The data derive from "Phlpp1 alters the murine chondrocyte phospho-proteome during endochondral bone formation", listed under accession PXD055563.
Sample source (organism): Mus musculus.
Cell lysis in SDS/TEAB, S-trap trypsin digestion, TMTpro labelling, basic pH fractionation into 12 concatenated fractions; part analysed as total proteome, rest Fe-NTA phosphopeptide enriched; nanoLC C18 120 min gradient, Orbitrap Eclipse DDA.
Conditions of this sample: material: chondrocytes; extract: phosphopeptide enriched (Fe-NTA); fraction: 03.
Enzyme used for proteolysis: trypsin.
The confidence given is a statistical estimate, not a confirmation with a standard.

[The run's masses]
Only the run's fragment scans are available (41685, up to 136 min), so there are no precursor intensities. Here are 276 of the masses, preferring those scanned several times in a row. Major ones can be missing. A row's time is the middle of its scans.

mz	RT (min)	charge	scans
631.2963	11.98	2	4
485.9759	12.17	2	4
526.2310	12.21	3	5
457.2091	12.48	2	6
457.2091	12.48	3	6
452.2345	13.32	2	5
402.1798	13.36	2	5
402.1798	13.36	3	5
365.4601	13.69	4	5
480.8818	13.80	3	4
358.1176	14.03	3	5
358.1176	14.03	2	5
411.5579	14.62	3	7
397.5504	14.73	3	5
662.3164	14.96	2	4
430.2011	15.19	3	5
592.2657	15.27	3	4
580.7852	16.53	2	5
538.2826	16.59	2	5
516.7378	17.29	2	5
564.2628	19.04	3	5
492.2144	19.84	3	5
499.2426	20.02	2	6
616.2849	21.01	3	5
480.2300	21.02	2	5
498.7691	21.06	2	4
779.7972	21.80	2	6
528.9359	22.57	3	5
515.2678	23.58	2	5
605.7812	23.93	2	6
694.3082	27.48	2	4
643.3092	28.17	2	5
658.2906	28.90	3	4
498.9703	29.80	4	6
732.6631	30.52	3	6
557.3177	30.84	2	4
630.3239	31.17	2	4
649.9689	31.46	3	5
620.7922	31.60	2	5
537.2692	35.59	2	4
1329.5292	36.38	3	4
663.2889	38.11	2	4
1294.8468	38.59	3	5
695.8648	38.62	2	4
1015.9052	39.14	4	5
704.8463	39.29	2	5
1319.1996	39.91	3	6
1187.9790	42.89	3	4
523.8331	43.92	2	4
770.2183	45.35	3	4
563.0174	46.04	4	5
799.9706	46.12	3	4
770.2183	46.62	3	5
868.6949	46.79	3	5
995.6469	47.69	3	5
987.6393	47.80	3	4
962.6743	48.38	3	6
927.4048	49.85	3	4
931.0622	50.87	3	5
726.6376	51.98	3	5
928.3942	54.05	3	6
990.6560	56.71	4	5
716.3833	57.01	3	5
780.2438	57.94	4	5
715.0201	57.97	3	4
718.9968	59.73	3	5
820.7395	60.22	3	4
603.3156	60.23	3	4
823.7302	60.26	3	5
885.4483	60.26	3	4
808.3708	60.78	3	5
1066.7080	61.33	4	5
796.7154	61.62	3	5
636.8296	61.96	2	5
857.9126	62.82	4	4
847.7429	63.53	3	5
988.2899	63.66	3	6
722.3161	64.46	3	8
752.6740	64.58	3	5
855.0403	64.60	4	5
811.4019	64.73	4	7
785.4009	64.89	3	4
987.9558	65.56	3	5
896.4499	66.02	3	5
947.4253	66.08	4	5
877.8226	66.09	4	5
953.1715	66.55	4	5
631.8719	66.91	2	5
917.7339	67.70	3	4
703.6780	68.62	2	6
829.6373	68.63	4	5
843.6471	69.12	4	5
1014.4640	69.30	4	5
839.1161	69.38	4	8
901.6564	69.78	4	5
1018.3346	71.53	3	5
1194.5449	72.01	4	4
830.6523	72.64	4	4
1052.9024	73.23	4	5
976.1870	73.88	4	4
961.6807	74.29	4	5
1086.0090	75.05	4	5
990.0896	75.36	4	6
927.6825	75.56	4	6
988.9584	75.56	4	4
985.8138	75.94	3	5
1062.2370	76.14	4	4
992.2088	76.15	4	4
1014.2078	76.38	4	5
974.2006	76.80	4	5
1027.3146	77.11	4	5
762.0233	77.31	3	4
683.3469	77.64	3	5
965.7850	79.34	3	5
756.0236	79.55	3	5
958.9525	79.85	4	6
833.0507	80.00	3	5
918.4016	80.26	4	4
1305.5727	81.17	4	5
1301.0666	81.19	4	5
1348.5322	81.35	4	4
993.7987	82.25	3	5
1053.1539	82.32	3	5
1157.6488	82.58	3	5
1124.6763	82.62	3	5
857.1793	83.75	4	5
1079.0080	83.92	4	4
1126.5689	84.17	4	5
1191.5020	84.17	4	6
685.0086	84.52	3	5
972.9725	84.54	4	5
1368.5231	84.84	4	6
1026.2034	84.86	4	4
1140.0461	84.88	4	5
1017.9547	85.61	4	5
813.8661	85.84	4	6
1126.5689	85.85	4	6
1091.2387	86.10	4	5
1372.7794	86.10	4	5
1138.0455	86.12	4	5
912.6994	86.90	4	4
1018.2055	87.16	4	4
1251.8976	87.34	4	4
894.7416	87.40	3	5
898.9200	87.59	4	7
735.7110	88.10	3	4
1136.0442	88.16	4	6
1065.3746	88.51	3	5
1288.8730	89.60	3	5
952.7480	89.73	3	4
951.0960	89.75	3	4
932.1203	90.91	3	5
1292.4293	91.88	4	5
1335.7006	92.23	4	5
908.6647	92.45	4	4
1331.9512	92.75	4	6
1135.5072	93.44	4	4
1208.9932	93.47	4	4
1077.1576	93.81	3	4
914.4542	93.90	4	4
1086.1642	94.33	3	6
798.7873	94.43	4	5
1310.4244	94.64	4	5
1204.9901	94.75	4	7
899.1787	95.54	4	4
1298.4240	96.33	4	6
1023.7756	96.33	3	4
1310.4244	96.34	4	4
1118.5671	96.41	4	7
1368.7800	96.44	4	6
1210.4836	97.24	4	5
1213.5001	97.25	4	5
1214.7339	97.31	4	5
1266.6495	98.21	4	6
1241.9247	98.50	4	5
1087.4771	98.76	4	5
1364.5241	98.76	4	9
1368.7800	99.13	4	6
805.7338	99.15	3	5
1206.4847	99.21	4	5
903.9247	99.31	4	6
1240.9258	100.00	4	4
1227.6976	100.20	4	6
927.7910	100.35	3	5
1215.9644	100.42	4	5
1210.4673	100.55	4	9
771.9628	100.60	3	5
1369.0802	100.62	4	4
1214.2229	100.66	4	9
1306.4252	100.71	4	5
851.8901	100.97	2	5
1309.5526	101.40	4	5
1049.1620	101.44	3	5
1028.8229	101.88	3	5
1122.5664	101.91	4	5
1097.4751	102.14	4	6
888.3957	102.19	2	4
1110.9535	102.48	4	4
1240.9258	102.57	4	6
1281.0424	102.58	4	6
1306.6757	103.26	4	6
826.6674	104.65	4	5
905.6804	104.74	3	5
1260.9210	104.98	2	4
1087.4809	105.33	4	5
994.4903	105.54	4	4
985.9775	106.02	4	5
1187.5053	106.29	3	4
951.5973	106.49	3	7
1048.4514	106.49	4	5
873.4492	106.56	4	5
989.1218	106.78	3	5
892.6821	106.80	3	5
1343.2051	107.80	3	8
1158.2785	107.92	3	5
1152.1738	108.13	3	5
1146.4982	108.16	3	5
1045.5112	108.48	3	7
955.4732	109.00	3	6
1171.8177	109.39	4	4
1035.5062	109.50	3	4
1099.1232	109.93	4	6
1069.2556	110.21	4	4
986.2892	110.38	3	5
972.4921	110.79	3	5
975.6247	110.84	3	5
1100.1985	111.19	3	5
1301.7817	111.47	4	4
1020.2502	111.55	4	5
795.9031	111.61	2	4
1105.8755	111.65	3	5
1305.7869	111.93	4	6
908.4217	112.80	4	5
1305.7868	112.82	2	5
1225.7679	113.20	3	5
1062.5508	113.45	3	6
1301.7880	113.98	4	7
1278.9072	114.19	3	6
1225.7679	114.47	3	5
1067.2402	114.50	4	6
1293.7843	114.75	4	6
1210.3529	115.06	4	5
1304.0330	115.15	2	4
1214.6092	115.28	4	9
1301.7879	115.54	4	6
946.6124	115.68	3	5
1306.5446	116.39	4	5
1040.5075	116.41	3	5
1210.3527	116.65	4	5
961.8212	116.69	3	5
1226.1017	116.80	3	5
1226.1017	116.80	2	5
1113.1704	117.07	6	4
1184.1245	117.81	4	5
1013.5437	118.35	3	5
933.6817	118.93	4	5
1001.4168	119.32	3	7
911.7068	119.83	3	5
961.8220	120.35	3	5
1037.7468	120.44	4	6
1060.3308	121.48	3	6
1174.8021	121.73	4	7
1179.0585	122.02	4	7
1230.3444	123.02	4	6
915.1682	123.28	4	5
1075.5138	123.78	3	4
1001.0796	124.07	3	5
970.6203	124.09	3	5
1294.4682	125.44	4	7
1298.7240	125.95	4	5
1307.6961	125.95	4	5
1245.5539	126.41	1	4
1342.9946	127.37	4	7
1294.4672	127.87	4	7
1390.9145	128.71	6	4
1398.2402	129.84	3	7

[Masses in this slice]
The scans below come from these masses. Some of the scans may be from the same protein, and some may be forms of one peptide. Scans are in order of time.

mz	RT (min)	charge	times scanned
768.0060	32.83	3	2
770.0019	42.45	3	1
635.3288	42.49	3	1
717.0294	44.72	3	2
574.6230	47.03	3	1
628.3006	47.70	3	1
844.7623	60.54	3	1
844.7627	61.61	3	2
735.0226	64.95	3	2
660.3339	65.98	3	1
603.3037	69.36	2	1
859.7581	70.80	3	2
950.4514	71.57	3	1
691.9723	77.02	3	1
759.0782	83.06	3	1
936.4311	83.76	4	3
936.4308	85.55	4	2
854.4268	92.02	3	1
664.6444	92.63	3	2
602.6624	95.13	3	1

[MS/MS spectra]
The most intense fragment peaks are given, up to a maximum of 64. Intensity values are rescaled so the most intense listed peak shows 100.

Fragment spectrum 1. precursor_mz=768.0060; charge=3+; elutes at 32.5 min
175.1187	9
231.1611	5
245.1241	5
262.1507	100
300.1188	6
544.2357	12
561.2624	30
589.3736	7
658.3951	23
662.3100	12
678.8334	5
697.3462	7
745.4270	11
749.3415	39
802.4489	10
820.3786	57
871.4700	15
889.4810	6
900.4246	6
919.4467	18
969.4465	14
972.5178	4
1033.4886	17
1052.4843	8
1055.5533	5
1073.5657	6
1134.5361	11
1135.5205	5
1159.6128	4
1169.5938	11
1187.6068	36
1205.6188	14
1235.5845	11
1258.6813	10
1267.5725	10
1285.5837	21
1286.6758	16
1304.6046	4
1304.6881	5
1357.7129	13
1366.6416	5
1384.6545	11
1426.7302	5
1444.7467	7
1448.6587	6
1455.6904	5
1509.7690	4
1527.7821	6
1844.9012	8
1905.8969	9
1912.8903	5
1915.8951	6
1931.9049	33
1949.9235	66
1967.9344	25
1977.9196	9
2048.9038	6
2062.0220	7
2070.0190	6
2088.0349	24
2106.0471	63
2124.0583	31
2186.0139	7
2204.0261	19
Identified fragments: 175.1187 [y1 +R], 262.1507 [y2 +S], 561.2624 [y5 +PSD], 662.3100 [y6 +T], 749.3415 [y7 +S], 820.3786 [y8 +A], 919.4467 [y9 +V], 1033.4886 [y10 +N], 1134.5361 [y11 +T], 1235.5845 [y12 +T], 231.1611 [b1 2+ +[TMTpro]-R], 589.3736 [b2 +Q], 900.4246 [b5 +S[Phospho]SG], 245.1241 [y2-NH3], 544.2357 [y5-NH3], 1304.6046 [y13-H3PO4], 1448.6587 [y15-H3PO4], 658.3951 [b3-H3PO4], 745.4270 [b4-H3PO4], 802.4489 [b5-H3PO4], 969.4465 [b6-H3PO4], 1285.5837 [b9-H3PO4], 1384.6545 [b10-H3PO4], 1455.6904 [b11-H3PO4], 300.1188 [PSD internal]
Leading candidate: [TMTpro]-RQS[Phospho]SGS[Phospho]TTNVASTPSDSR (confidence 75%); or [TMTpro]-RQS[Phospho]SGST[Phospho]TNVASTPSDSR (confidence 15%); or [TMTpro]-RQSS[Phospho]GS[Phospho]TTNVASTPSDSR (confidence 5%)

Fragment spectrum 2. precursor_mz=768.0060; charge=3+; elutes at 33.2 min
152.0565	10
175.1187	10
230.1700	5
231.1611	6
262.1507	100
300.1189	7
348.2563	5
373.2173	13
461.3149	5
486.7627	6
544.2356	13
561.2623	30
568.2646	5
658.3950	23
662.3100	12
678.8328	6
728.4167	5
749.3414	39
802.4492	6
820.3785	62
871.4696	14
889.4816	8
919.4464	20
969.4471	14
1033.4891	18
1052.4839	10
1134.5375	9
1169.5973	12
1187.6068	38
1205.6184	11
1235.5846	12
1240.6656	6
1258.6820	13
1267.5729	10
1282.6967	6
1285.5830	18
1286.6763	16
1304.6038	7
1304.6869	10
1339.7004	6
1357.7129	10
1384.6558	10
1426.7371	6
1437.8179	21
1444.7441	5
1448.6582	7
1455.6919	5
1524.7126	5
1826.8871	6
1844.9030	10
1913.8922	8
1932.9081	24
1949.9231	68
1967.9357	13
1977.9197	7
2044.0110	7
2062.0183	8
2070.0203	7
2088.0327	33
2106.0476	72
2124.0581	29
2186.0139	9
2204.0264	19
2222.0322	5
Identified fragments: 175.1187 [y1 +R], 262.1507 [y2 +S], 561.2623 [y5 +PSD], 662.3100 [y6 +T], 749.3414 [y7 +S], 820.3785 [y8 +A], 919.4464 [y9 +V], 1033.4891 [y10 +N], 1134.5375 [y11 +T], 1235.5846 [y12 +T], 461.3149 [b1 +[TMTpro]-R], 231.1611 [b1 2+], 544.2356 [y5-NH3], 1304.6038 [y13-H3PO4], 1448.6582 [y15-H3PO4], 658.3950 [b3-H3PO4], 373.2173 [b4-H3PO4 2+], 802.4492 [b5-H3PO4], 969.4471 [b6-H3PO4], 1285.5830 [b9-H3PO4], 1384.6558 [b10-H3PO4], 1455.6919 [b11-H3PO4], 300.1189 [PSD internal]
Leading candidate: [TMTpro]-RQS[Phospho]SGS[Phospho]TTNVASTPSDSR (confidence 65%); or [TMTpro]-RQS[Phospho]SGST[Phospho]TNVASTPSDSR (confidence 15%); or [TMTpro]-RQSS[Phospho]GS[Phospho]TTNVASTPSDSR (confidence 10%)

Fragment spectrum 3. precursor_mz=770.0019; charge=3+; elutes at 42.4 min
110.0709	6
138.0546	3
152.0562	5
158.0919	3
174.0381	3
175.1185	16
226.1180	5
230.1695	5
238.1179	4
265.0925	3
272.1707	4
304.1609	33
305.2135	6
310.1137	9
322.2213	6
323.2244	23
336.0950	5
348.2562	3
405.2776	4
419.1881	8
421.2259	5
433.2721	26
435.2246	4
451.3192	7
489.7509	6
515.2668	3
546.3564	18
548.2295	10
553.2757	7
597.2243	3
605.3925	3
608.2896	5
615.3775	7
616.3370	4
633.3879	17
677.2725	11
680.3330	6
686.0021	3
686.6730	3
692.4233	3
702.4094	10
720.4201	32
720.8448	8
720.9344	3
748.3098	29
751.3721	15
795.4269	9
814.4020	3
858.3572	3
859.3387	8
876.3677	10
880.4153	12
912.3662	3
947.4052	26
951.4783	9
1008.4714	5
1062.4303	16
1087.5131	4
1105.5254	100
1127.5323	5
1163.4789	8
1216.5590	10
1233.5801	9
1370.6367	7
Identified fragments: 175.1185 [y1 +R], 304.1609 [y2 +E], 419.1881 [y3 +D], 548.2295 [y4 +E], 677.2725 [y5 +E], 748.3098 [y6 +A], 876.3677 [y7 +Q], 947.4052 [y8 +A], 1062.4303 [y9 +D], 1163.4789 [y10 +T], 433.2721 [b1 +[TMTpro]-Q], 546.3564 [b2 +L], 633.3879 [b3 +S], 720.4201 [b4 +S], 158.0919 [y1-NH3], 858.3572 [y7-H2O], 859.3387 [y7-NH3], 615.3775 [b3-H2O], 702.4094 [b4-H2O], 405.2776 [a1], 605.3925 [a3], 692.4233 [a4], 305.2135 [cleaved tag]
Leading candidate: [TMTpro]-QLSSSS[Phospho]GNTDAQAEEDER (confidence 50%); or [TMTpro]-QLSSS[Phospho]SGNTDAQAEEDER (confidence 40%); or [TMTpro]-QLSS[Phospho]SSGNTDAQAEEDER (confidence 5%)

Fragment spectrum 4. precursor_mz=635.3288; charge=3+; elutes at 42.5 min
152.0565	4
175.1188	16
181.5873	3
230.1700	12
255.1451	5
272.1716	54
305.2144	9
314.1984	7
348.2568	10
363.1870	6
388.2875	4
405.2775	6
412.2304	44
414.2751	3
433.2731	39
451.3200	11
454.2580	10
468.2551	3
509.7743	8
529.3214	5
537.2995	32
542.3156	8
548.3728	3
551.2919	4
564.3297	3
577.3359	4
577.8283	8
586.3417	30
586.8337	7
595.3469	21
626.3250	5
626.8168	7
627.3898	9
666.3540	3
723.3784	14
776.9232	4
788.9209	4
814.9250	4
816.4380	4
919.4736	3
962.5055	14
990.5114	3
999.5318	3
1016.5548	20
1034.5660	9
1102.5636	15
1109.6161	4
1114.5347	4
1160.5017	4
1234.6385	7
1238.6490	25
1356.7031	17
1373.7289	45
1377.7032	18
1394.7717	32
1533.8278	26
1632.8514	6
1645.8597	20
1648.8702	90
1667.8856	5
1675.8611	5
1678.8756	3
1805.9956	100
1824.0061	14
Identified fragments: 175.1188 [y1 +R], 272.1716 [y2 +P], 433.2731 [b1 +[TMTpro]-Q], 542.3156 [b8 2+], 1394.7717 [b11 +PVD], 255.1451 [y2-NH3], 412.2304 [y4-H3PO4], 626.3250 [y6-H3PO4], 723.3784 [y7-H3PO4], 1373.7289 [y14-H3PO4], 816.4380 [b14-H3PO4 2+], 405.2775 [a1], 468.2551 [RPVD internal], 305.2144 [cleaved tag]
Leading candidate: [TMTpro]-QPPTAAGRPVDAS[Phospho]PR (confidence 99%)

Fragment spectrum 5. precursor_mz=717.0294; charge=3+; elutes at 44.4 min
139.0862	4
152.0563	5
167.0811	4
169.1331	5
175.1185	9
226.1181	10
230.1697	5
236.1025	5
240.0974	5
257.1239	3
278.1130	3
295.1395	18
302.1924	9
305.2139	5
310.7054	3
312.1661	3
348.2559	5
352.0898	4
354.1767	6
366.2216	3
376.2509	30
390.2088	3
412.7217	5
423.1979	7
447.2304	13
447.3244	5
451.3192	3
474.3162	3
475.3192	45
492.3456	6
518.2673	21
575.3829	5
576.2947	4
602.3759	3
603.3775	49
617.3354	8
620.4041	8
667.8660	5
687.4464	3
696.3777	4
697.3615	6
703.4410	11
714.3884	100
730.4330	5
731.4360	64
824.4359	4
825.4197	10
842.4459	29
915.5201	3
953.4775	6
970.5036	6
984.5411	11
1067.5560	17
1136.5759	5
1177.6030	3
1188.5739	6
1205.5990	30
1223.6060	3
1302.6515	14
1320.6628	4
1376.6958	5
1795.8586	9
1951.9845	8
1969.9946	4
Identified fragments: 175.1185 [y1 +R], 390.2088 [y3 +SQ], 447.2304 [y4 +G], 518.2673 [y5 +A], 617.3354 [y6 +V], 714.3884 [y7 +P], 842.4459 [y8 +Q], 970.5036 [y9 +Q], 1067.5560 [y10 +P], 376.2509 [b1 +[TMTpro]-A], 475.3192 [b2 +V], 603.3775 [b3 +Q], 731.4360 [b4 +Q], 915.5201 [b6 +PS], 696.3777 [y7-H2O], 697.3615 [y7-NH3], 824.4359 [y8-H2O], 825.4197 [y8-NH3], 412.7217 [y8-H2O 2+], 953.4775 [y9-NH3], 1136.5759 [y11-H3PO4], 1223.6060 [y12-H3PO4], 1320.6628 [y13-H3PO4], 984.5411 [b7-H3PO4], 348.2559 [a1], 447.3244 [a2], 575.3829 [a3], 703.4410 [a4], 226.1181 [QP internal], 257.1239 [QQ internal], 352.0898 [PSS[Phospho] internal], 354.1767 [QQP internal], 305.2139 [cleaved tag]
Leading candidate: [TMTpro]-AVQQPSS[Phospho]PQQPVAGSQR (confidence 98%)

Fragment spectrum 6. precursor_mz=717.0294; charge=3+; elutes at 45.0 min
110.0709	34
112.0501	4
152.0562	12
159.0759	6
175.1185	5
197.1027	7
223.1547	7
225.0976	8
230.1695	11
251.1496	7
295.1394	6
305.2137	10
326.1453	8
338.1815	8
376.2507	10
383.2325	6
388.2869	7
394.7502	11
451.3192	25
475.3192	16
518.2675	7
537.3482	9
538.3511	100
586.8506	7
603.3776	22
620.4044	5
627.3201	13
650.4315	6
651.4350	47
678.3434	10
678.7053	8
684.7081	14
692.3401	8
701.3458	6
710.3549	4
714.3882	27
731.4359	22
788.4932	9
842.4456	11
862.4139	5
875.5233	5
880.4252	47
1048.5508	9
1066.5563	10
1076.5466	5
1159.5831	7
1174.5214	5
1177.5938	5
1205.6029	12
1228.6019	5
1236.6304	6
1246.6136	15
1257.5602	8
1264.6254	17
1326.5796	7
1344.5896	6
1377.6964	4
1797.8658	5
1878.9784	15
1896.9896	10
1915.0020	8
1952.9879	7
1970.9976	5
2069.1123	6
Same precursor as scan 5. Shared peaks include scan 5's b1, b2, b3, b4, y1, y5, y7 and y8.
Identified fragments: 175.1185 [y1 +R], 518.2675 [y5], 714.3882 [y7 +PV], 842.4456 [y8 +Q], 376.2507 [b1 +[TMTpro]-A], 475.3192 [b2 +V], 603.3776 [b3 +Q], 731.4359 [b4 +Q], 305.2137 [cleaved tag]
Leading candidate: [TMTpro]-AVQQPSS[Phospho]PQQPVAGSQR (confidence 85%); or [TMTpro]-AVQQPS[Phospho]SPQQPVAGSQR (confidence 15%)

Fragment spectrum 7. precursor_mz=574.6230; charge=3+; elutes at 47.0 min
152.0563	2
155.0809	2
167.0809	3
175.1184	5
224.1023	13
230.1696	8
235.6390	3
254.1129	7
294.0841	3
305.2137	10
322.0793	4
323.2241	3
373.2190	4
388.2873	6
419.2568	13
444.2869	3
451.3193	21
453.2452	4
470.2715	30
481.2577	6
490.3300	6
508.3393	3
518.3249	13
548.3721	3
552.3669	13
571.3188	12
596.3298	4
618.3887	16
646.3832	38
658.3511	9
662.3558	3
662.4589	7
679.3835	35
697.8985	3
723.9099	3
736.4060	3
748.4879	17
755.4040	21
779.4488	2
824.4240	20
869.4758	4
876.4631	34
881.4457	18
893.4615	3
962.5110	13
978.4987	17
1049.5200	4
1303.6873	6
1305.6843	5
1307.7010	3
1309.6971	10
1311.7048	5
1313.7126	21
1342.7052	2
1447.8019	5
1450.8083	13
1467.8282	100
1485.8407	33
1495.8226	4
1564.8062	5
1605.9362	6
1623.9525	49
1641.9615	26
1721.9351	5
Identified fragments: 175.1184 [y1 +R], 373.2190 [y3 +PT], 470.2715 [y4 +P], 235.6390 [y4 2+], 571.3188 [y5 +T], 658.3511 [y6 +S], 755.4040 [y7 +P], 419.2568 [b2 +[TMTpro]-GG], 518.3249 [b3 +V], 646.3832 [b5 +GA], 453.2452 [y4-NH3], 824.4240 [y8-H3PO4], 881.4457 [y9-H3PO4], 978.4987 [y10-H3PO4], 869.4758 [b8-H3PO4], 490.3300 [a3], 618.3887 [a5], 322.0793 [PGS[Phospho] internal], 305.2137 [cleaved tag]
Leading candidate: [TMTpro]-GGVGAPGS[Phospho]PSTPPTR (confidence 99%)

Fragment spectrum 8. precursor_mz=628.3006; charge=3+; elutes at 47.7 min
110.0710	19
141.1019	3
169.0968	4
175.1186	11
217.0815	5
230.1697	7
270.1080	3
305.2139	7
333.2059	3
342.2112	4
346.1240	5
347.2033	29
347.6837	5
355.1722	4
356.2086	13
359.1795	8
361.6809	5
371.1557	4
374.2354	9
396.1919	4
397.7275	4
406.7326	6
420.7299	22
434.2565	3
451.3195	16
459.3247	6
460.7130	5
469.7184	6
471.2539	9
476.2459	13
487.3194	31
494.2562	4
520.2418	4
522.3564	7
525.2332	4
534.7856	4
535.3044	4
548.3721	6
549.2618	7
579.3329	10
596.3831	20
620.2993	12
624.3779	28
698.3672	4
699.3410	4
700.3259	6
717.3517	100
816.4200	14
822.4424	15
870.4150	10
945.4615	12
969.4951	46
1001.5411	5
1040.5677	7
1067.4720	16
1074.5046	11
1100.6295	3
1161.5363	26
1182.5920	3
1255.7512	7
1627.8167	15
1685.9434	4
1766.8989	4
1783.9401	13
Identified fragments: 175.1186 [y1 +R], 347.2033 [y3 +TA], 549.2618 [y5 +SD], 620.2993 [y6 +A], 717.3517 [y7 +P], 359.1795 [y7 2+], 816.4200 [y8 +V], 945.4615 [y9 +E], 1074.5046 [y10 +E], 1161.5363 [y11 +S], 361.6809 [b3 2+ +[TMTpro]-S[Phospho]LH], 469.7184 [b5 2+ +SE], 1067.4720 [b6 +E], 699.3410 [y7-H2O], 700.3259 [y7-NH3], 487.3194 [b2-H3PO4], 624.3779 [b3-H3PO4], 356.2086 [b4-H3PO4 2+], 396.1919 [b4-H2O 2+], 420.7299 [b5-H3PO4 2+], 460.7130 [b5-H2O 2+], 969.4951 [b6-H3PO4], 525.2332 [b6-H2O 2+], 534.7856 [b7-H3PO4 2+], 141.1019 [PA-CO internal], 169.0968 [PA internal], 217.0815 [SE internal], 346.1240 [SEE internal], 371.1557 [PASD internal], 110.0710 [Imm-H], 305.2139 [cleaved tag]
Leading candidate: [TMTpro]-S[Phospho]LHSEEVPASDTAR (confidence 99%)

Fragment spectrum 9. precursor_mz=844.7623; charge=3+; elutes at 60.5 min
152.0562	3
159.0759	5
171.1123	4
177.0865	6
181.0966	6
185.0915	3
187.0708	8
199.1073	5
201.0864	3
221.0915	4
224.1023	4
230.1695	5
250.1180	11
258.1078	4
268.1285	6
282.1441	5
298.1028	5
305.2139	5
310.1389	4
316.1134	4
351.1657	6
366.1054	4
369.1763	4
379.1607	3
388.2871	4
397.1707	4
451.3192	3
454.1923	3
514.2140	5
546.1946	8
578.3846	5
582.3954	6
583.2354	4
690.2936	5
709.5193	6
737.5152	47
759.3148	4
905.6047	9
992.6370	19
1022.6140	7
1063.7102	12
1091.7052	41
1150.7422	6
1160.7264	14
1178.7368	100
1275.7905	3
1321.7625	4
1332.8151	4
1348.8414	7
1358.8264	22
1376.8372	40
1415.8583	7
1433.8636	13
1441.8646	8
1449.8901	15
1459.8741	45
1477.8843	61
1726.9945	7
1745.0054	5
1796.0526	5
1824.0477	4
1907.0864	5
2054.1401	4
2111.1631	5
Identified fragments: 177.0865 [y2 +AS], 690.2936 [y7], 737.5152 [b1 +[TMTpro]-K[TMTpro]], 905.6047 [b3 +PA], 992.6370 [b4 +S], 1091.7052 [b5 +V], 1178.7368 [b6 +S], 1275.7905 [b7 +P], 1376.8372 [b8 +T], 1477.8843 [b9 +T], 159.0759 [y2-H2O], 759.3148 [y8-H3PO4], 1160.7264 [b6-H2O], 1358.8264 [b8-H2O], 1459.8741 [b9-H2O], 1745.0054 [b12-H3PO4], 709.5193 [a1], 1063.7102 [a5], 1150.7422 [a6], 1348.8414 [a8], 1449.8901 [a9], 171.1123 [PT-CO internal], 181.0966 [PT-H2O internal], 185.0915 [SP internal], 187.0708 [EG internal], 199.1073 [PT internal], 201.0864 [EA internal], 258.1078 [GEA internal], 298.1028 [EGE-H2O internal], 316.1134 [EGE internal], 366.1054 [PTS[Phospho] internal], 514.2140 [PTEGE internal], 305.2139 [cleaved tag]
Leading candidate: [TMTpro]-K[TMTpro]PASVSPTTPTS[Phospho]PTEGEAS (confidence 85%); or [TMTpro]-K[TMTpro]PASVSPTTPT[Phospho]SPTEGEAS (confidence 10%)

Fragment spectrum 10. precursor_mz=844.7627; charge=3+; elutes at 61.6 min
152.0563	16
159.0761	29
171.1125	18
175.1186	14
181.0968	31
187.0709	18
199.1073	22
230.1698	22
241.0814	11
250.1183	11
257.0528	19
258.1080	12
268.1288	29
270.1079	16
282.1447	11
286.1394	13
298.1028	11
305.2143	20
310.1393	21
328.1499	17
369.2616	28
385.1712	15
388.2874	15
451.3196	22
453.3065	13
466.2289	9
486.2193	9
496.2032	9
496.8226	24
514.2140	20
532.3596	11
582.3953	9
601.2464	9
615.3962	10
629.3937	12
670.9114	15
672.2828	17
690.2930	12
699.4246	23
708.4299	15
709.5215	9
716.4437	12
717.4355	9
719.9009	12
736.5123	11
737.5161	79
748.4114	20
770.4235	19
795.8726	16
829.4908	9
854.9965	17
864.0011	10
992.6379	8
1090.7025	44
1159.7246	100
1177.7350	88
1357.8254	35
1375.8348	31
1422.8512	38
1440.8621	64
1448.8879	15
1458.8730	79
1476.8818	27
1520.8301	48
The same precursor as scan 9. A modification may sit on another residue here, which would move the fragments between the two sites. The peaks in common include that scan's b1, b4 and y7.
Identified fragments: 690.2930 [y7], 737.5161 [b1 +[TMTpro]-K[TMTpro]], 369.2616 [b1 2+], 453.3065 [b3 2+ +PA], 992.6379 [b4 +S], 496.8226 [b4 2+], 159.0761 [y2-H2O], 672.2828 [y7-H2O], 629.3937 [b7-H3PO4 2+], 719.9009 [b8-H2O 2+], 770.4235 [b9-H2O 2+], 829.4908 [b11-H3PO4 2+], 709.5215 [a1], 305.2143 [cleaved tag]
Leading candidate: [TMTpro]-K[TMTpro]PASVS[Phospho]PTTPTSPTEGEAS (confidence 85%)

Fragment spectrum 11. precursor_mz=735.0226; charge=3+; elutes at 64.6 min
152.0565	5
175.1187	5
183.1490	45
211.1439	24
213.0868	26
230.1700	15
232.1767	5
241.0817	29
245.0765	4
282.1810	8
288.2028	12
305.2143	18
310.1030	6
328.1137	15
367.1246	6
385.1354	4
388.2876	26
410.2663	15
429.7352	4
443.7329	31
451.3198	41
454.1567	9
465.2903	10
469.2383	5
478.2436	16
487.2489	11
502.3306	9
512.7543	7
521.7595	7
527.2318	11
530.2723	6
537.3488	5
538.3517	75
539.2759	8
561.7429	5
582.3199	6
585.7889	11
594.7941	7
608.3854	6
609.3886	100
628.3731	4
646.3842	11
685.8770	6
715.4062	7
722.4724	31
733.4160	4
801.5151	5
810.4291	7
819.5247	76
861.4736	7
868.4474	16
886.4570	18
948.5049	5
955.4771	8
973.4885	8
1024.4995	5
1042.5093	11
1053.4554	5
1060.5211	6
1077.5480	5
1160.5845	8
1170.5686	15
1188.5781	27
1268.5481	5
Identified fragments: 451.3198 [y1 +K[TMTpro]], 538.3517 [y2 +S], 609.3886 [y3 +A], 722.4724 [y4 +L], 819.5247 [y5 +P], 410.2663 [y5 2+], 801.5151 [y5-H2O], 465.2903 [y6-H2O 2+], 241.0817 [b2-H3PO4], 328.1137 [b3-H3PO4], 385.1354 [b4-H3PO4], 183.1490 [PL-CO internal], 211.1439 [PL internal], 282.1810 [PLA internal], 305.2143 [cleaved tag]
Leading candidate: [Acetyl]-S[Phospho]ESGSK[TMTpro]S[Phospho]SQPLASK[TMTpro] (confidence 20%); or [Acetyl]-S[Phospho]ESGSK[TMTpro]SS[Phospho]QPLASK[TMTpro] (confidence 20%); or [Acetyl]-S[Phospho]ESGS[Phospho]K[TMTpro]SSQPLASK[TMTpro] (confidence 15%); or [Acetyl]-SES[Phospho]GSK[TMTpro]S[Phospho]SQPLASK[TMTpro] (confidence 15%)

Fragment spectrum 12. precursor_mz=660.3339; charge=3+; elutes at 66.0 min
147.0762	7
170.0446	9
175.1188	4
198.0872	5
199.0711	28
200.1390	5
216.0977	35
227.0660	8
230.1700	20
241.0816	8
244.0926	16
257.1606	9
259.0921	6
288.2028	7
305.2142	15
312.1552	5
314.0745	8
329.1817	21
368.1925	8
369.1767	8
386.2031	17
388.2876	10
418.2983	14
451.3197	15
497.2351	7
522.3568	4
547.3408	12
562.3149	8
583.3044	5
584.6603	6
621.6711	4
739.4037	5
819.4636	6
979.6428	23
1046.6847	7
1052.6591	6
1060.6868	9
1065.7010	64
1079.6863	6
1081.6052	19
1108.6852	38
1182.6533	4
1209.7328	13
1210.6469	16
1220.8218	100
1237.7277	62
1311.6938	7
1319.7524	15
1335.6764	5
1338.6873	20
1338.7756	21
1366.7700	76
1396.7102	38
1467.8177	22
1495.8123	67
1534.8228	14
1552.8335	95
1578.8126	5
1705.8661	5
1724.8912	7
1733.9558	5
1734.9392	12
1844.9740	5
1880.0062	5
Identified fragments: 147.0762 [y1 +Q], 314.0745 [y2 +S[Phospho]], 418.2983 [b1 +[TMTpro]-L], 547.3408 [b2 +E], 979.6428 [b3 +K[TMTpro]], 1108.6852 [b4 +E], 1237.7277 [b5 +E], 1366.7700 [b6 +E], 1495.8123 [b7 +E], 1552.8335 [b8 +G], 216.0977 [y2-H3PO4], 329.1817 [y3-H3PO4], 386.2031 [y4-H3PO4], 739.4037 [b7-H2O 2+], 1534.8228 [b8-H2O], 1734.9392 [b10-H3PO4], 1209.7328 [a5], 1338.7756 [a6], 1467.8177 [a7], 241.0816 [EE-H2O internal], 259.0921 [EE internal], 305.2142 [cleaved tag]
Leading candidate: [TMTpro]-LEK[TMTpro]EEEEGIS[Phospho]Q (confidence 99%)

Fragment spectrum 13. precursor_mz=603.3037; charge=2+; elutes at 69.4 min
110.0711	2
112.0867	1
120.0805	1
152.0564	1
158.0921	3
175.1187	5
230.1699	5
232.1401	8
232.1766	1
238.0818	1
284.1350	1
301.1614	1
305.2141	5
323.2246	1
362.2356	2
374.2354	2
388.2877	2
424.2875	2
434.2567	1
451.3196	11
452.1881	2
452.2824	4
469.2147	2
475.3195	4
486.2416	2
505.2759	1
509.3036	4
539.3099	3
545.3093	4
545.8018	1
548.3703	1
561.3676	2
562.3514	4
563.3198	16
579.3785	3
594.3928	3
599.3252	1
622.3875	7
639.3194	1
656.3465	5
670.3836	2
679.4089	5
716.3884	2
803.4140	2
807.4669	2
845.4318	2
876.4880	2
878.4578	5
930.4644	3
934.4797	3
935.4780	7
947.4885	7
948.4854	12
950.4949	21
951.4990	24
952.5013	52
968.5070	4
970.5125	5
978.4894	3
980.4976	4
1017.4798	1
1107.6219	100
Identified fragments: 175.1187 [y1 +R], 232.1401 [y2 +G], 452.2824 [b1 +[TMTpro]-F], 509.3036 [b2 +G], 622.3875 [b3 +L], 679.4089 [b4 +G], 807.4669 [b5 +Q], 158.0921 [y1-NH3], 301.1614 [y3-H3PO4], 486.2416 [y5-H3PO4], 599.3252 [y6-H3PO4], 656.3465 [y7-H3PO4], 876.4880 [b6-H3PO4], 424.2875 [a1], 594.3928 [a3], 112.0867 [Imm-R-NH3], 120.0805 [Imm-F], 305.2141 [cleaved tag]
Leading candidate: [TMTpro]-FGLGQS[Phospho]GR (confidence 90%)

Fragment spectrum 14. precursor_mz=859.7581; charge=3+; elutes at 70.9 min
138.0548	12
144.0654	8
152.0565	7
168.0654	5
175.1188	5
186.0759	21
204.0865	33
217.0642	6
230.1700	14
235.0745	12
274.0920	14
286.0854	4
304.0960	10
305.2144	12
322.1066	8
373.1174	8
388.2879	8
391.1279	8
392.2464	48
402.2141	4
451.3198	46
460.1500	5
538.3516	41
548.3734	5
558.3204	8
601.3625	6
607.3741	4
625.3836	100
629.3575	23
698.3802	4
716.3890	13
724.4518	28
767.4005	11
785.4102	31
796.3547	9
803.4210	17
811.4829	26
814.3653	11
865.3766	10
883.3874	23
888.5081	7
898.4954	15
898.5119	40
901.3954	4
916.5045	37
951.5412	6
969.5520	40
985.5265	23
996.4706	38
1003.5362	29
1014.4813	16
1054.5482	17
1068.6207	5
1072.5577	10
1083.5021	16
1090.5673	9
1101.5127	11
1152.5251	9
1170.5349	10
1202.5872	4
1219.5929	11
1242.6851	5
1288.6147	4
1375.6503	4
Identified fragments: 451.3198 [y1 +K[TMTpro]], 538.3516 [y2 +S], 625.3836 [y3 +S], 724.4518 [y4 +V], 811.4829 [y5 +S], 898.5119 [y6 +S], 969.5520 [y7 +A], 1068.6207 [y8 +V], 1242.6851 [y10 +SS], 392.2464 [b1 +[TMTpro]-S], 814.3653 [b5], 901.3954 [b6 +S], 1014.4813 [b7 +L], 1101.5127 [b8 +S], 607.3741 [y3-H2O], 951.5412 [y7-H2O], 558.3204 [b3-H3PO4], 629.3575 [b4-H3PO4], 716.3890 [b5-H3PO4], 796.3547 [b5-H2O], 803.4210 [b6-H3PO4], 883.3874 [b6-H2O], 916.5045 [b7-H3PO4], 996.4706 [b7-H2O], 1003.5362 [b8-H3PO4], 1083.5021 [b8-H2O], 1090.5673 [b9-H3PO4], 1170.5349 [b9-H2O], 217.0642 [SM[Oxidation]-H2O internal], 235.0745 [SM[Oxidation] internal], 304.0960 [SSM[Oxidation]-H2O internal], 322.1066 [SSM[Oxidation] internal], 305.2144 [cleaved tag]
Leading candidate: [TMTpro]-SPS[Phospho]ASSLSSM[Oxidation]SSVASSVSSK[TMTpro] (confidence 95%)

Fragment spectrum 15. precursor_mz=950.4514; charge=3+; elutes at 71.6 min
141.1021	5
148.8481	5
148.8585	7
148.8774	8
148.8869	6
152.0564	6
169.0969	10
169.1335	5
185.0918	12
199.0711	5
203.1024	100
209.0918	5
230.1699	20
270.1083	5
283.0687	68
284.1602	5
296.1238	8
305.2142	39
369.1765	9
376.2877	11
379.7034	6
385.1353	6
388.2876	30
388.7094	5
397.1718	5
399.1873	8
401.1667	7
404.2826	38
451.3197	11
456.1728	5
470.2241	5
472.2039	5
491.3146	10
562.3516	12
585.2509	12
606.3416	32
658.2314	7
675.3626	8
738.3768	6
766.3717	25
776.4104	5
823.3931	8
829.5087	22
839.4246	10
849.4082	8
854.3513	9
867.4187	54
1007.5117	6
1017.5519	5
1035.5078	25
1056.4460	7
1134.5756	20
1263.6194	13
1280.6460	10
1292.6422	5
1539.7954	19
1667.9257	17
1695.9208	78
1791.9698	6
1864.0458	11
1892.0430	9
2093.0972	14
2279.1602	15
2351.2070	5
Identified fragments: 203.1024 [y2 +PS], 404.2826 [b1 +[TMTpro]-V], 491.3146 [b2 +S], 606.3416 [b3 +D], 766.3717 [b4 +C[Carbamidomethyl]], 867.4187 [b5 +T], 1035.5078 [b7 +PA], 1134.5756 [b8 +V], 1263.6194 [b9 +E], 1695.9208 [b10 +K[TMTpro]], 1892.0430 [b12 +PV], 2351.2070 [b17], 185.0918 [y2-H2O], 401.1667 [y4-H3PO4], 472.2039 [y5-H3PO4], 1056.4460 [y11-H3PO4], 849.4082 [b5-H2O], 376.2877 [a1], 738.3768 [a4], 839.4246 [a5], 1007.5117 [a7], 1667.9257 [a10], 1864.0458 [a12], 141.1021 [PA-CO internal], 169.0969 [PA internal], 284.1602 [PVS internal], 399.1873 [PVSD internal], 470.2241 [PVSDA internal], 562.3516 [EK[TMTpro] internal], 585.2509 [PVSDAD internal], 829.5087 [PAVEK[TMTpro] internal], 305.2142 [cleaved tag]
Leading candidate: [TMTpro]-VSDC[Carbamidomethyl]TPAVEK[TMTpro]PVSDADAS[Phospho]EPS (confidence 80%); or [TMTpro]-VSDC[Carbamidomethyl]TPAVEK[TMTpro]PVS[Phospho]DADASEPS (confidence 20%)

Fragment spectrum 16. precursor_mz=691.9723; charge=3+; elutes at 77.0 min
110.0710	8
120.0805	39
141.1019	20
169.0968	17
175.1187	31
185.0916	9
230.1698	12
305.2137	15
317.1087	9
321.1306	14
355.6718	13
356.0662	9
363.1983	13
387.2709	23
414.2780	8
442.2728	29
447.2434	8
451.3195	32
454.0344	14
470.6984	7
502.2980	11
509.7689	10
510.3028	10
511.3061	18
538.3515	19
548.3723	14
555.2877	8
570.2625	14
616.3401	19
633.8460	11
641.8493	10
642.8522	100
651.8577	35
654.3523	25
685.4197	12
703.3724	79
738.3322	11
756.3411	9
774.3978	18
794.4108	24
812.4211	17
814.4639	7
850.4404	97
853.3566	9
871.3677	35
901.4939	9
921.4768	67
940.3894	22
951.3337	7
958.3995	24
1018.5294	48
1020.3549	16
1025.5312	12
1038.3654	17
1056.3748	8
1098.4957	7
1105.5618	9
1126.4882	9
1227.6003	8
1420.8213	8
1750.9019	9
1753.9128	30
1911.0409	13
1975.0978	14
Identified fragments: 175.1187 [y1 +R], 387.2709 [y3 +VI], 502.2980 [y4 +D], 616.3401 [y5 +N], 703.3724 [y6 +S], 850.4404 [y7 +F], 921.4768 [y8 +A], 1018.5294 [y9 +P], 509.7689 [y9 2+], 317.1087 [SND internal], 120.0805 [Imm-F], 305.2137 [cleaved tag]
Leading candidate: [TMTpro]-NS[Phospho]WDS[Phospho]PAFSNDVIR isolated at M+2 (confidence 90%)

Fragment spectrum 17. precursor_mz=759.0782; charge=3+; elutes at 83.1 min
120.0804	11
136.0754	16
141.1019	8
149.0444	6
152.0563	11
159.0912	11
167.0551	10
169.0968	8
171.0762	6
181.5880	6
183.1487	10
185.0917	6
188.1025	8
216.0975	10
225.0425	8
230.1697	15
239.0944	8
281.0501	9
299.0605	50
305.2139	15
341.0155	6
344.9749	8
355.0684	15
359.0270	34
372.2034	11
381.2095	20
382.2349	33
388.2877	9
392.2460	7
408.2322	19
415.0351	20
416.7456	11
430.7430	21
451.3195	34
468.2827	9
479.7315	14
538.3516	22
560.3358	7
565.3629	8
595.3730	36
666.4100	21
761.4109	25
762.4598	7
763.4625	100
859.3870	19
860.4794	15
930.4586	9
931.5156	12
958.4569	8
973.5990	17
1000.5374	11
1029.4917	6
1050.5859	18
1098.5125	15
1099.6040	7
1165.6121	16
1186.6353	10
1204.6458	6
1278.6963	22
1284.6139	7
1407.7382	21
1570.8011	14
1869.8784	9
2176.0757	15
Identified fragments: 451.3195 [y1 +K[TMTpro]], 538.3516 [y2 +S], 595.3730 [y3 +G], 666.4100 [y4 +A], 763.4625 [y5 +P], 382.2349 [y5 2+], 973.5990 [y7 +PI], 392.2460 [b1 +[TMTpro]-S], 859.3870 [b5], 958.4569 [b6 +V], 1029.4917 [b7 +A], 560.3358 [b3-H3PO4], 761.4109 [b5-H3PO4], 860.4794 [b6-H3PO4], 931.5156 [b7-H3PO4], 1098.5125 [b8-H2O], 1204.6458 [b10-H3PO4], 1284.6139 [b10-H2O], 930.4586 [a6], 216.0975 [AGS internal], 305.2139 [cleaved tag]
Leading candidate: [TMTpro]-SVS[Phospho]SNVASVSPIPAGSK[TMTpro] (confidence 75%); or [TMTpro]-SVSS[Phospho]NVASVSPIPAGSK[TMTpro] (confidence 25%)

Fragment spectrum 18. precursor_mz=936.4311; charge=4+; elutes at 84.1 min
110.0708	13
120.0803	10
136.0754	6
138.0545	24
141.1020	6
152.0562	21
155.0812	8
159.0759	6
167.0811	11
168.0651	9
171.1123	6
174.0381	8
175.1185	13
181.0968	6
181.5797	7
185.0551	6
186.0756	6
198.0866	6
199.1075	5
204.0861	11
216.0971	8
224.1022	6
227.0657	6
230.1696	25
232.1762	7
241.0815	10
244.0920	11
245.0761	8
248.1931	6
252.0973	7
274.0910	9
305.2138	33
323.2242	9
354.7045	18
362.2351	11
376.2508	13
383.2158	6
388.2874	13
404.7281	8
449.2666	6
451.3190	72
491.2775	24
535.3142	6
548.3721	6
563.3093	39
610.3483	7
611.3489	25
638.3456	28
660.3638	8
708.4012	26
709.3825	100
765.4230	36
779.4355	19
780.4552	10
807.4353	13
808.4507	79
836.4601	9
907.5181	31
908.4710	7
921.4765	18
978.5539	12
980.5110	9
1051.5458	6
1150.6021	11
Identified fragments: 451.3190 [y1 +K[TMTpro]], 611.3489 [y2 +C[Carbamidomethyl]], 708.4012 [y3 +P], 354.7045 [y3 2+], 765.4230 [y4 +G], 383.2158 [y4 2+], 836.4601 [y5 +A], 980.5110 [y7 +GS], 1051.5458 [y8 +A], 376.2508 [b1 +[TMTpro]-A], 491.2775 [b2 +D], 638.3456 [b3 +F], 709.3825 [b4 +A], 808.4507 [b5 +V], 907.5181 [b6 +V], 978.5539 [b7 +A], 1150.6021 [b9 +GD], 610.3483 [a3], 780.4552 [a5], 155.0812 [GP internal], 159.0759 [TG internal], 171.1123 [AV internal], 181.0968 [PT-H2O internal], 198.0866 [TGG-H2O internal], 199.1075 [PT internal], 216.0971 [TGG internal], 227.0657 [DE-H2O internal], 244.0920 [EN internal], 245.0761 [DE internal], 120.0803 [Imm-F], 305.2138 [cleaved tag]
Leading candidate: [TMTpro]-ADFAVVAGDEAS[Phospho]PTTGGSSGENEGTAGSAGPC[Carbamidomethyl]K[TMTpro] (confidence 60%); or [TMTpro]-ADFAVVAGDEASPTTGGS[Phospho]SGENEGTAGSAGPC[Carbamidomethyl]K[TMTpro] (confidence 10%); or [TMTpro]-ADFAVVAGDEASPTTGGSS[Phospho]GENEGTAGSAGPC[Carbamidomethyl]K[TMTpro] (confidence 10%)

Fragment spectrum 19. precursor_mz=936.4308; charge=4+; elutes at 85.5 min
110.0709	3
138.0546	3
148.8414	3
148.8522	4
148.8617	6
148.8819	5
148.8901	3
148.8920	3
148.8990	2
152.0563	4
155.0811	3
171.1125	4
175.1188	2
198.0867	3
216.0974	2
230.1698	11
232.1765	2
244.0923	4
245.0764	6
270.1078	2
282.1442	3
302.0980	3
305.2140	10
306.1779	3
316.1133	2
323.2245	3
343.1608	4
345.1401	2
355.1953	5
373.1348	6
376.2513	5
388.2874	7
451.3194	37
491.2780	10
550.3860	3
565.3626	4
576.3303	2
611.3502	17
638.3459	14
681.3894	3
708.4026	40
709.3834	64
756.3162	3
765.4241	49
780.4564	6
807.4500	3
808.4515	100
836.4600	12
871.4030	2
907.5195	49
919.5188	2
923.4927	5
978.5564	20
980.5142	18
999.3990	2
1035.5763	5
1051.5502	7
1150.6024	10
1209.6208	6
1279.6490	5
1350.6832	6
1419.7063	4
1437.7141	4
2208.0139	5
Identified fragments: 451.3194 [y1 +K[TMTpro]], 611.3502 [y2 +C[Carbamidomethyl]], 306.1779 [y2 2+], 708.4026 [y3 +P], 765.4241 [y4 +G], 836.4600 [y5 +A], 923.4927 [y6 +S], 980.5142 [y7 +G], 1051.5502 [y8 +A], 1209.6208 [y10 +GT], 376.2513 [b1 +[TMTpro]-A], 491.2780 [b2 +D], 638.3459 [b3 +F], 709.3834 [b4 +A], 808.4515 [b5 +V], 907.5195 [b6 +V], 978.5564 [b7 +A], 1035.5763 [b8 +G], 1150.6024 [b9 +D], 1279.6490 [b10 +E], 1350.6832 [b11 +A], 1437.7141 [b12 +S], 2208.0139 [y21-H3PO4], 1419.7063 [b12-H2O], 681.3894 [a4], 780.4564 [a5], 155.0811 [GP internal], 171.1125 [AV internal], 198.0867 [TGG-H2O internal], 216.0974 [TGG internal], 244.0923 [EN internal], 245.0764 [DE internal], 302.0980 [GDE internal], 316.1133 [DEA internal], 343.1608 [VAGD internal], 373.1348 [ENE internal], 305.2140 [cleaved tag]
Leading candidate: [TMTpro]-ADFAVVAGDEASPTTGGS[Phospho]SGENEGTAGSAGPC[Carbamidomethyl]K[TMTpro] (confidence 25%); or [TMTpro]-ADFAVVAGDEASPTTGGSS[Phospho]GENEGTAGSAGPC[Carbamidomethyl]K[TMTpro] (confidence 25%); or [TMTpro]-ADFAVVAGDEASPT[Phospho]TGGSSGENEGTAGSAGPC[Carbamidomethyl]K[TMTpro] (confidence 20%); or [TMTpro]-ADFAVVAGDEASPTT[Phospho]GGSSGENEGTAGSAGPC[Carbamidomethyl]K[TMTpro] (confidence 15%)

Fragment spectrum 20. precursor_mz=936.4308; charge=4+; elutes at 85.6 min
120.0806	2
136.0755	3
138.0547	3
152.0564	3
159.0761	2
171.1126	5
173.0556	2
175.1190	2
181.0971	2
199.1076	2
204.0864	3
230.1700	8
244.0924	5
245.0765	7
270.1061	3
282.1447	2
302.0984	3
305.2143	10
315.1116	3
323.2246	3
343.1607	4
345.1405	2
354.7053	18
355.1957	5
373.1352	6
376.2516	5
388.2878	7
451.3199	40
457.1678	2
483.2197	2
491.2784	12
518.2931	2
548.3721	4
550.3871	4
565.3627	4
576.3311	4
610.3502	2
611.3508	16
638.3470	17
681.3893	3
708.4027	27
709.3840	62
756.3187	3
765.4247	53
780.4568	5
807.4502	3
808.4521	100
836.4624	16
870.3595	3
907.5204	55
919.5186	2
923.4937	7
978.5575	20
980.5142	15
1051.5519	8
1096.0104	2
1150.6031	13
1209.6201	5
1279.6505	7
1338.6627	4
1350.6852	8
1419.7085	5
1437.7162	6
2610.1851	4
Identified fragments: 451.3199 [y1 +K[TMTpro]], 611.3508 [y2 +C[Carbamidomethyl]], 708.4027 [y3 +P], 354.7053 [y3 2+], 765.4247 [y4 +G], 836.4624 [y5 +A], 923.4937 [y6 +S], 980.5142 [y7 +G], 1051.5519 [y8 +A], 1209.6201 [y10 +GT], 1338.6627 [y11 +E], 376.2516 [b1 +[TMTpro]-A], 491.2784 [b2 +D], 638.3470 [b3 +F], 709.3840 [b4 +A], 808.4521 [b5 +V], 907.5204 [b6 +V], 978.5575 [b7 +A], 1150.6031 [b9 +GD], 1279.6505 [b10 +E], 1350.6852 [b11 +A], 1437.7162 [b12 +S], 1419.7085 [b12-H2O], 610.3502 [a3], 681.3893 [a4], 780.4568 [a5], 159.0761 [AS internal], 171.1126 [AV internal], 173.0556 [GD internal], 181.0971 [PT-H2O internal], 199.1076 [PT internal], 244.0924 [EN internal], 245.0765 [DE internal], 302.0984 [GDE internal], 315.1116 [GPC[Carbamidomethyl] internal], 343.1607 [VAGD internal], 373.1352 [ENE internal], 120.0806 [Imm-F], 305.2143 [cleaved tag]
Leading candidate: [TMTpro]-ADFAVVAGDEASPTTGGS[Phospho]SGENEGTAGSAGPC[Carbamidomethyl]K[TMTpro] (confidence 30%); or [TMTpro]-ADFAVVAGDEASPTTGGSS[Phospho]GENEGTAGSAGPC[Carbamidomethyl]K[TMTpro] (confidence 25%); or [TMTpro]-ADFAVVAGDEASPT[Phospho]TGGSSGENEGTAGSAGPC[Carbamidomethyl]K[TMTpro] (confidence 20%); or [TMTpro]-ADFAVVAGDEASPTT[Phospho]GGSSGENEGTAGSAGPC[Carbamidomethyl]K[TMTpro] (confidence 15%)

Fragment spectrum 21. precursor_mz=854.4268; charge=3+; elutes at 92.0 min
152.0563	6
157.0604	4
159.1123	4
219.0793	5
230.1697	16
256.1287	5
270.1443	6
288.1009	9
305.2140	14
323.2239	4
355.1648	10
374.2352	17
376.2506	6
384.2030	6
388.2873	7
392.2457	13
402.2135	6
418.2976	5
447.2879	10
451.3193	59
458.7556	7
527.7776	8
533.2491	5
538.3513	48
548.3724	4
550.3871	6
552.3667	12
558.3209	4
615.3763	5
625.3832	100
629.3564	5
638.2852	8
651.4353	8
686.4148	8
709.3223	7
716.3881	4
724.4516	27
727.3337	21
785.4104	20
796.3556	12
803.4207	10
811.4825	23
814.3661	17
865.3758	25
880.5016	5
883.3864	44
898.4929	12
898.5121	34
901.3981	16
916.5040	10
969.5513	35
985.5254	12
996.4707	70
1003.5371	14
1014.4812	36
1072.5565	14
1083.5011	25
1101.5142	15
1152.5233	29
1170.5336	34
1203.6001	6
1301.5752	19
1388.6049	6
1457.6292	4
Against scan 14, the neutral mass is about 15.99 Da lighter. The peaks in common include scan 14's b8, y1, y2, y3, y4, y5, y6 and y7.
Identified fragments: 451.3193 [y1 +K[TMTpro]], 538.3513 [y2 +S], 625.3832 [y3 +S], 724.4516 [y4 +V], 811.4825 [y5 +S], 898.5121 [y6 +S], 969.5513 [y7 +A], 727.3337 [b4], 814.3661 [b5 +S], 901.3981 [b6 +S], 1014.4812 [b7 +L], 1101.5142 [b8 +S], 880.5016 [y6-H2O], 558.3209 [b3-H3PO4], 638.2852 [b3-H2O], 629.3564 [b4-H3PO4], 709.3223 [b4-H2O], 716.3881 [b5-H3PO4], 796.3556 [b5-H2O], 803.4207 [b6-H3PO4], 883.3864 [b6-H2O], 916.5040 [b7-H3PO4], 996.4707 [b7-H2O], 1003.5371 [b8-H3PO4], 1083.5011 [b8-H2O], 1170.5336 [b9-H2O], 1301.5752 [b10-H2O], 1388.6049 [b11-H2O], 219.0793 [SM internal], 256.1287 [PSA internal], 305.2140 [cleaved tag]
Leading candidate: [TMTpro]-S[Phospho]PSASSLSSMSSVASSVSSK[TMTpro] (confidence 75%); or [TMTpro]-SPS[Phospho]ASSLSSMSSVASSVSSK[TMTpro] (confidence 25%)

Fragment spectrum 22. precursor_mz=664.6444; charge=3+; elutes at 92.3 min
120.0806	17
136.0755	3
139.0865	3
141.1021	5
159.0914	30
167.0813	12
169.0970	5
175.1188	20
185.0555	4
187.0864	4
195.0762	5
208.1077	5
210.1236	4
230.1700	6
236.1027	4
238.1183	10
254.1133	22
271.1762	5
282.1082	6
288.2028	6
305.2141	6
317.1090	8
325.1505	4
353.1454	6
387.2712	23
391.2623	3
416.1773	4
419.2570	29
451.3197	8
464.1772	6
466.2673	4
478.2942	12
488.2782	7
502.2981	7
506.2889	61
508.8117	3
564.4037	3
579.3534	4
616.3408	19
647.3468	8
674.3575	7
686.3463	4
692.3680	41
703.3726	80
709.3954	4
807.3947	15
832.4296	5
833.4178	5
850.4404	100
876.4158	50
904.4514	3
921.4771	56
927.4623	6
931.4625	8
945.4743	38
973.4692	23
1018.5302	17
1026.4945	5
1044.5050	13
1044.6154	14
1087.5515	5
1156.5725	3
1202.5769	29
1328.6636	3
Identified fragments: 175.1188 [y1 +R], 288.2028 [y2 +I], 387.2712 [y3 +V], 502.2981 [y4 +D], 616.3408 [y5 +N], 703.3726 [y6 +S], 850.4404 [y7 +F], 921.4771 [y8 +A], 1018.5302 [y9 +P], 419.2570 [b1 +[TMTpro]-N], 506.2889 [b2 +S], 692.3680 [b3 +W], 807.3947 [b4 +D], 271.1762 [y2-NH3], 686.3463 [y6-NH3], 832.4296 [y7-H2O], 833.4178 [y7-NH3], 904.4514 [y8-NH3], 1087.5515 [y10-H3PO4], 1202.5769 [y11-H3PO4], 488.2782 [b2-H2O], 674.3575 [b3-H2O], 876.4158 [b5-H3PO4], 973.4692 [b6-H3PO4], 1044.5050 [b7-H3PO4], 391.2623 [a1], 478.2942 [a2], 141.1021 [PA-CO internal], 169.0970 [PA internal], 317.1090 [SND internal], 416.1773 [SNDV internal], 464.1772 [FSND internal], 120.0806 [Imm-F], 159.0914 [Imm-W], 305.2141 [cleaved tag]
Leading candidate: [TMTpro]-NSWDS[Phospho]PAFSNDVIR (confidence 99%)

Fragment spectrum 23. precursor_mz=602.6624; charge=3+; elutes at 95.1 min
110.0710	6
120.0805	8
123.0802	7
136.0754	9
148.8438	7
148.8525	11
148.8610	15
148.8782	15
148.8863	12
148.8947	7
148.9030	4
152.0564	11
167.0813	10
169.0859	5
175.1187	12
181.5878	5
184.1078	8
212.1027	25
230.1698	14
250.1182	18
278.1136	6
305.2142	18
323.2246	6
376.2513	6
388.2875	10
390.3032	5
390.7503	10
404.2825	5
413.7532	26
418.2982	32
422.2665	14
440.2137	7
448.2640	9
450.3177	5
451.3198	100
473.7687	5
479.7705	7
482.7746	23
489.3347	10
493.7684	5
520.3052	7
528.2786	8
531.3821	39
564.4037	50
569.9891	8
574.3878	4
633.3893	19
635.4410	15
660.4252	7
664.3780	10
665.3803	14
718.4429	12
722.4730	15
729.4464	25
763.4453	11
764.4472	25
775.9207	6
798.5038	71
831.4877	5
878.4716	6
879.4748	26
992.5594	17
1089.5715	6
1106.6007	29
Identified fragments: 451.3198 [y1 +K[TMTpro]], 564.4037 [y2 +I], 635.4410 [y3 +A], 722.4730 [y4 +S], 418.2982 [b1 +[TMTpro]-L], 531.3821 [b2 +L], 660.4252 [b3 +E], 729.4464 [b4-H3PO4], 390.3032 [a1], 305.2142 [cleaved tag]
Leading candidate: [TMTpro]-LLES[Phospho]PC[Carbamidomethyl]SAIK[TMTpro] (confidence 99%)

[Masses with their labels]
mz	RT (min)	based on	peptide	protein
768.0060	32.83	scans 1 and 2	[TMTpro]-RQS[Phospho]SGS[Phospho]TTNVASTPSDSR (site uncertain)	a variant or close relative of Clasp1
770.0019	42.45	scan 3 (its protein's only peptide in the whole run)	[TMTpro]-QLSSSS[Phospho]GNTDAQAEEDER (site uncertain)	Clip1 (rests on one peptide)
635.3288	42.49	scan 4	[TMTpro]-QPPTAAGRPVDAS[Phospho]PR	Dync1li1
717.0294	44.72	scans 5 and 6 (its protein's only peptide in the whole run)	[TMTpro]-AVQQPSS[Phospho]PQQPVAGSQR	Map3k1 (rests on one peptide)
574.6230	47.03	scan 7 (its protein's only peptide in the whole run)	[TMTpro]-GGVGAPGS[Phospho]PSTPPTR	Ppm1h (rests on one peptide)
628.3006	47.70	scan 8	[TMTpro]-S[Phospho]LHSEEVPASDTAR	Iqsec1
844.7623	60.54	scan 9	[TMTpro]-K[TMTpro]PASVSPTTPTS[Phospho]PTEGEAS (site uncertain)	Dync1li1
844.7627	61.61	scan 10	[TMTpro]-K[TMTpro]PASVS[Phospho]PTTPTSPTEGEAS	Dync1li1
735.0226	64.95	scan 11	[Acetyl]-S[Phospho]ESGSK[TMTpro]S[Phospho]SQPLASK[TMTpro] (only a guess)	Hmga1, if the peptide is right
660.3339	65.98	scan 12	[TMTpro]-LEK[TMTpro]EEEEGIS[Phospho]Q	Hmga1
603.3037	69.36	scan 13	[TMTpro]-FGLGQS[Phospho]GR	Clasp1
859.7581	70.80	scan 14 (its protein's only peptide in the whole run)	[TMTpro]-SPS[Phospho]ASSLSSM[Oxidation]SSVASSVSSK[TMTpro]	Clip1 (rests on one peptide)
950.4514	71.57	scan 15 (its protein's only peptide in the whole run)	[TMTpro]-VSDC[Carbamidomethyl]TPAVEK[TMTpro]PVSDADAS[Phospho]EPS (site uncertain)	Gorasp2 (rests on one peptide)
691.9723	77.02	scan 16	[TMTpro]-NS[Phospho]WDS[Phospho]PAFSNDVIR isolated at M+2	Iqsec1
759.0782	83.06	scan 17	[TMTpro]-SVS[Phospho]SNVASVSPIPAGSK[TMTpro] (site uncertain)	Dync1li1
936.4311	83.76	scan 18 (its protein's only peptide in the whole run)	[TMTpro]-ADFAVVAGDEAS[Phospho]PTTGGSSGENEGTAGSAGPC[Carbamidomethyl]K[TMTpro] (uncertain)	Lig3, if the peptide is right (rests on one peptide)
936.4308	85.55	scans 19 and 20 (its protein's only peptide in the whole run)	[TMTpro]-ADFAVVAGDEASPTTGGS[Phospho]SGENEGTAGSAGPC[Carbamidomethyl]K[TMTpro] (site uncertain)	Lig3 (rests on one peptide)
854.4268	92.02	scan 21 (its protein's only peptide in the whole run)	[TMTpro]-S[Phospho]PSASSLSSMSSVASSVSSK[TMTpro] (site uncertain)	Clip1 (rests on one peptide)
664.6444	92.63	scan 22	[TMTpro]-NSWDS[Phospho]PAFSNDVIR	Iqsec1
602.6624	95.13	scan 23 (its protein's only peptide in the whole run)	[TMTpro]-LLES[Phospho]PC[Carbamidomethyl]SAIK[TMTpro]	Ccdc66 (rests on one peptide)

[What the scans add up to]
- Scans 1, 2 and 13: 2 peptides of CLIP-associating protein 1 (Clasp1, Q80TV8) or of its close relatives.
- Scans 3, 14 and 21: 2 peptides of CAP-Gly domain-containing linker protein 1 (Clip1, Q922J3). These scans cover residues 309-328 and 1253-1270 of its 1391 residues.
- Scans 4, 9, 10 and 17: 3 peptides of Cytoplasmic dynein 1 light intermediate chain 1 (Dync1li1, Q8R1Q8). These scans cover residues 386-400, 412-428 and 505-523 of its 523 residues.
- Scans 8, 16 and 22: 2 peptides of IQ motif and SEC7 domain-containing protein 1 (Iqsec1, Q8R0S2). These scans cover residues 260-273 and 509-522 of its 961 residues.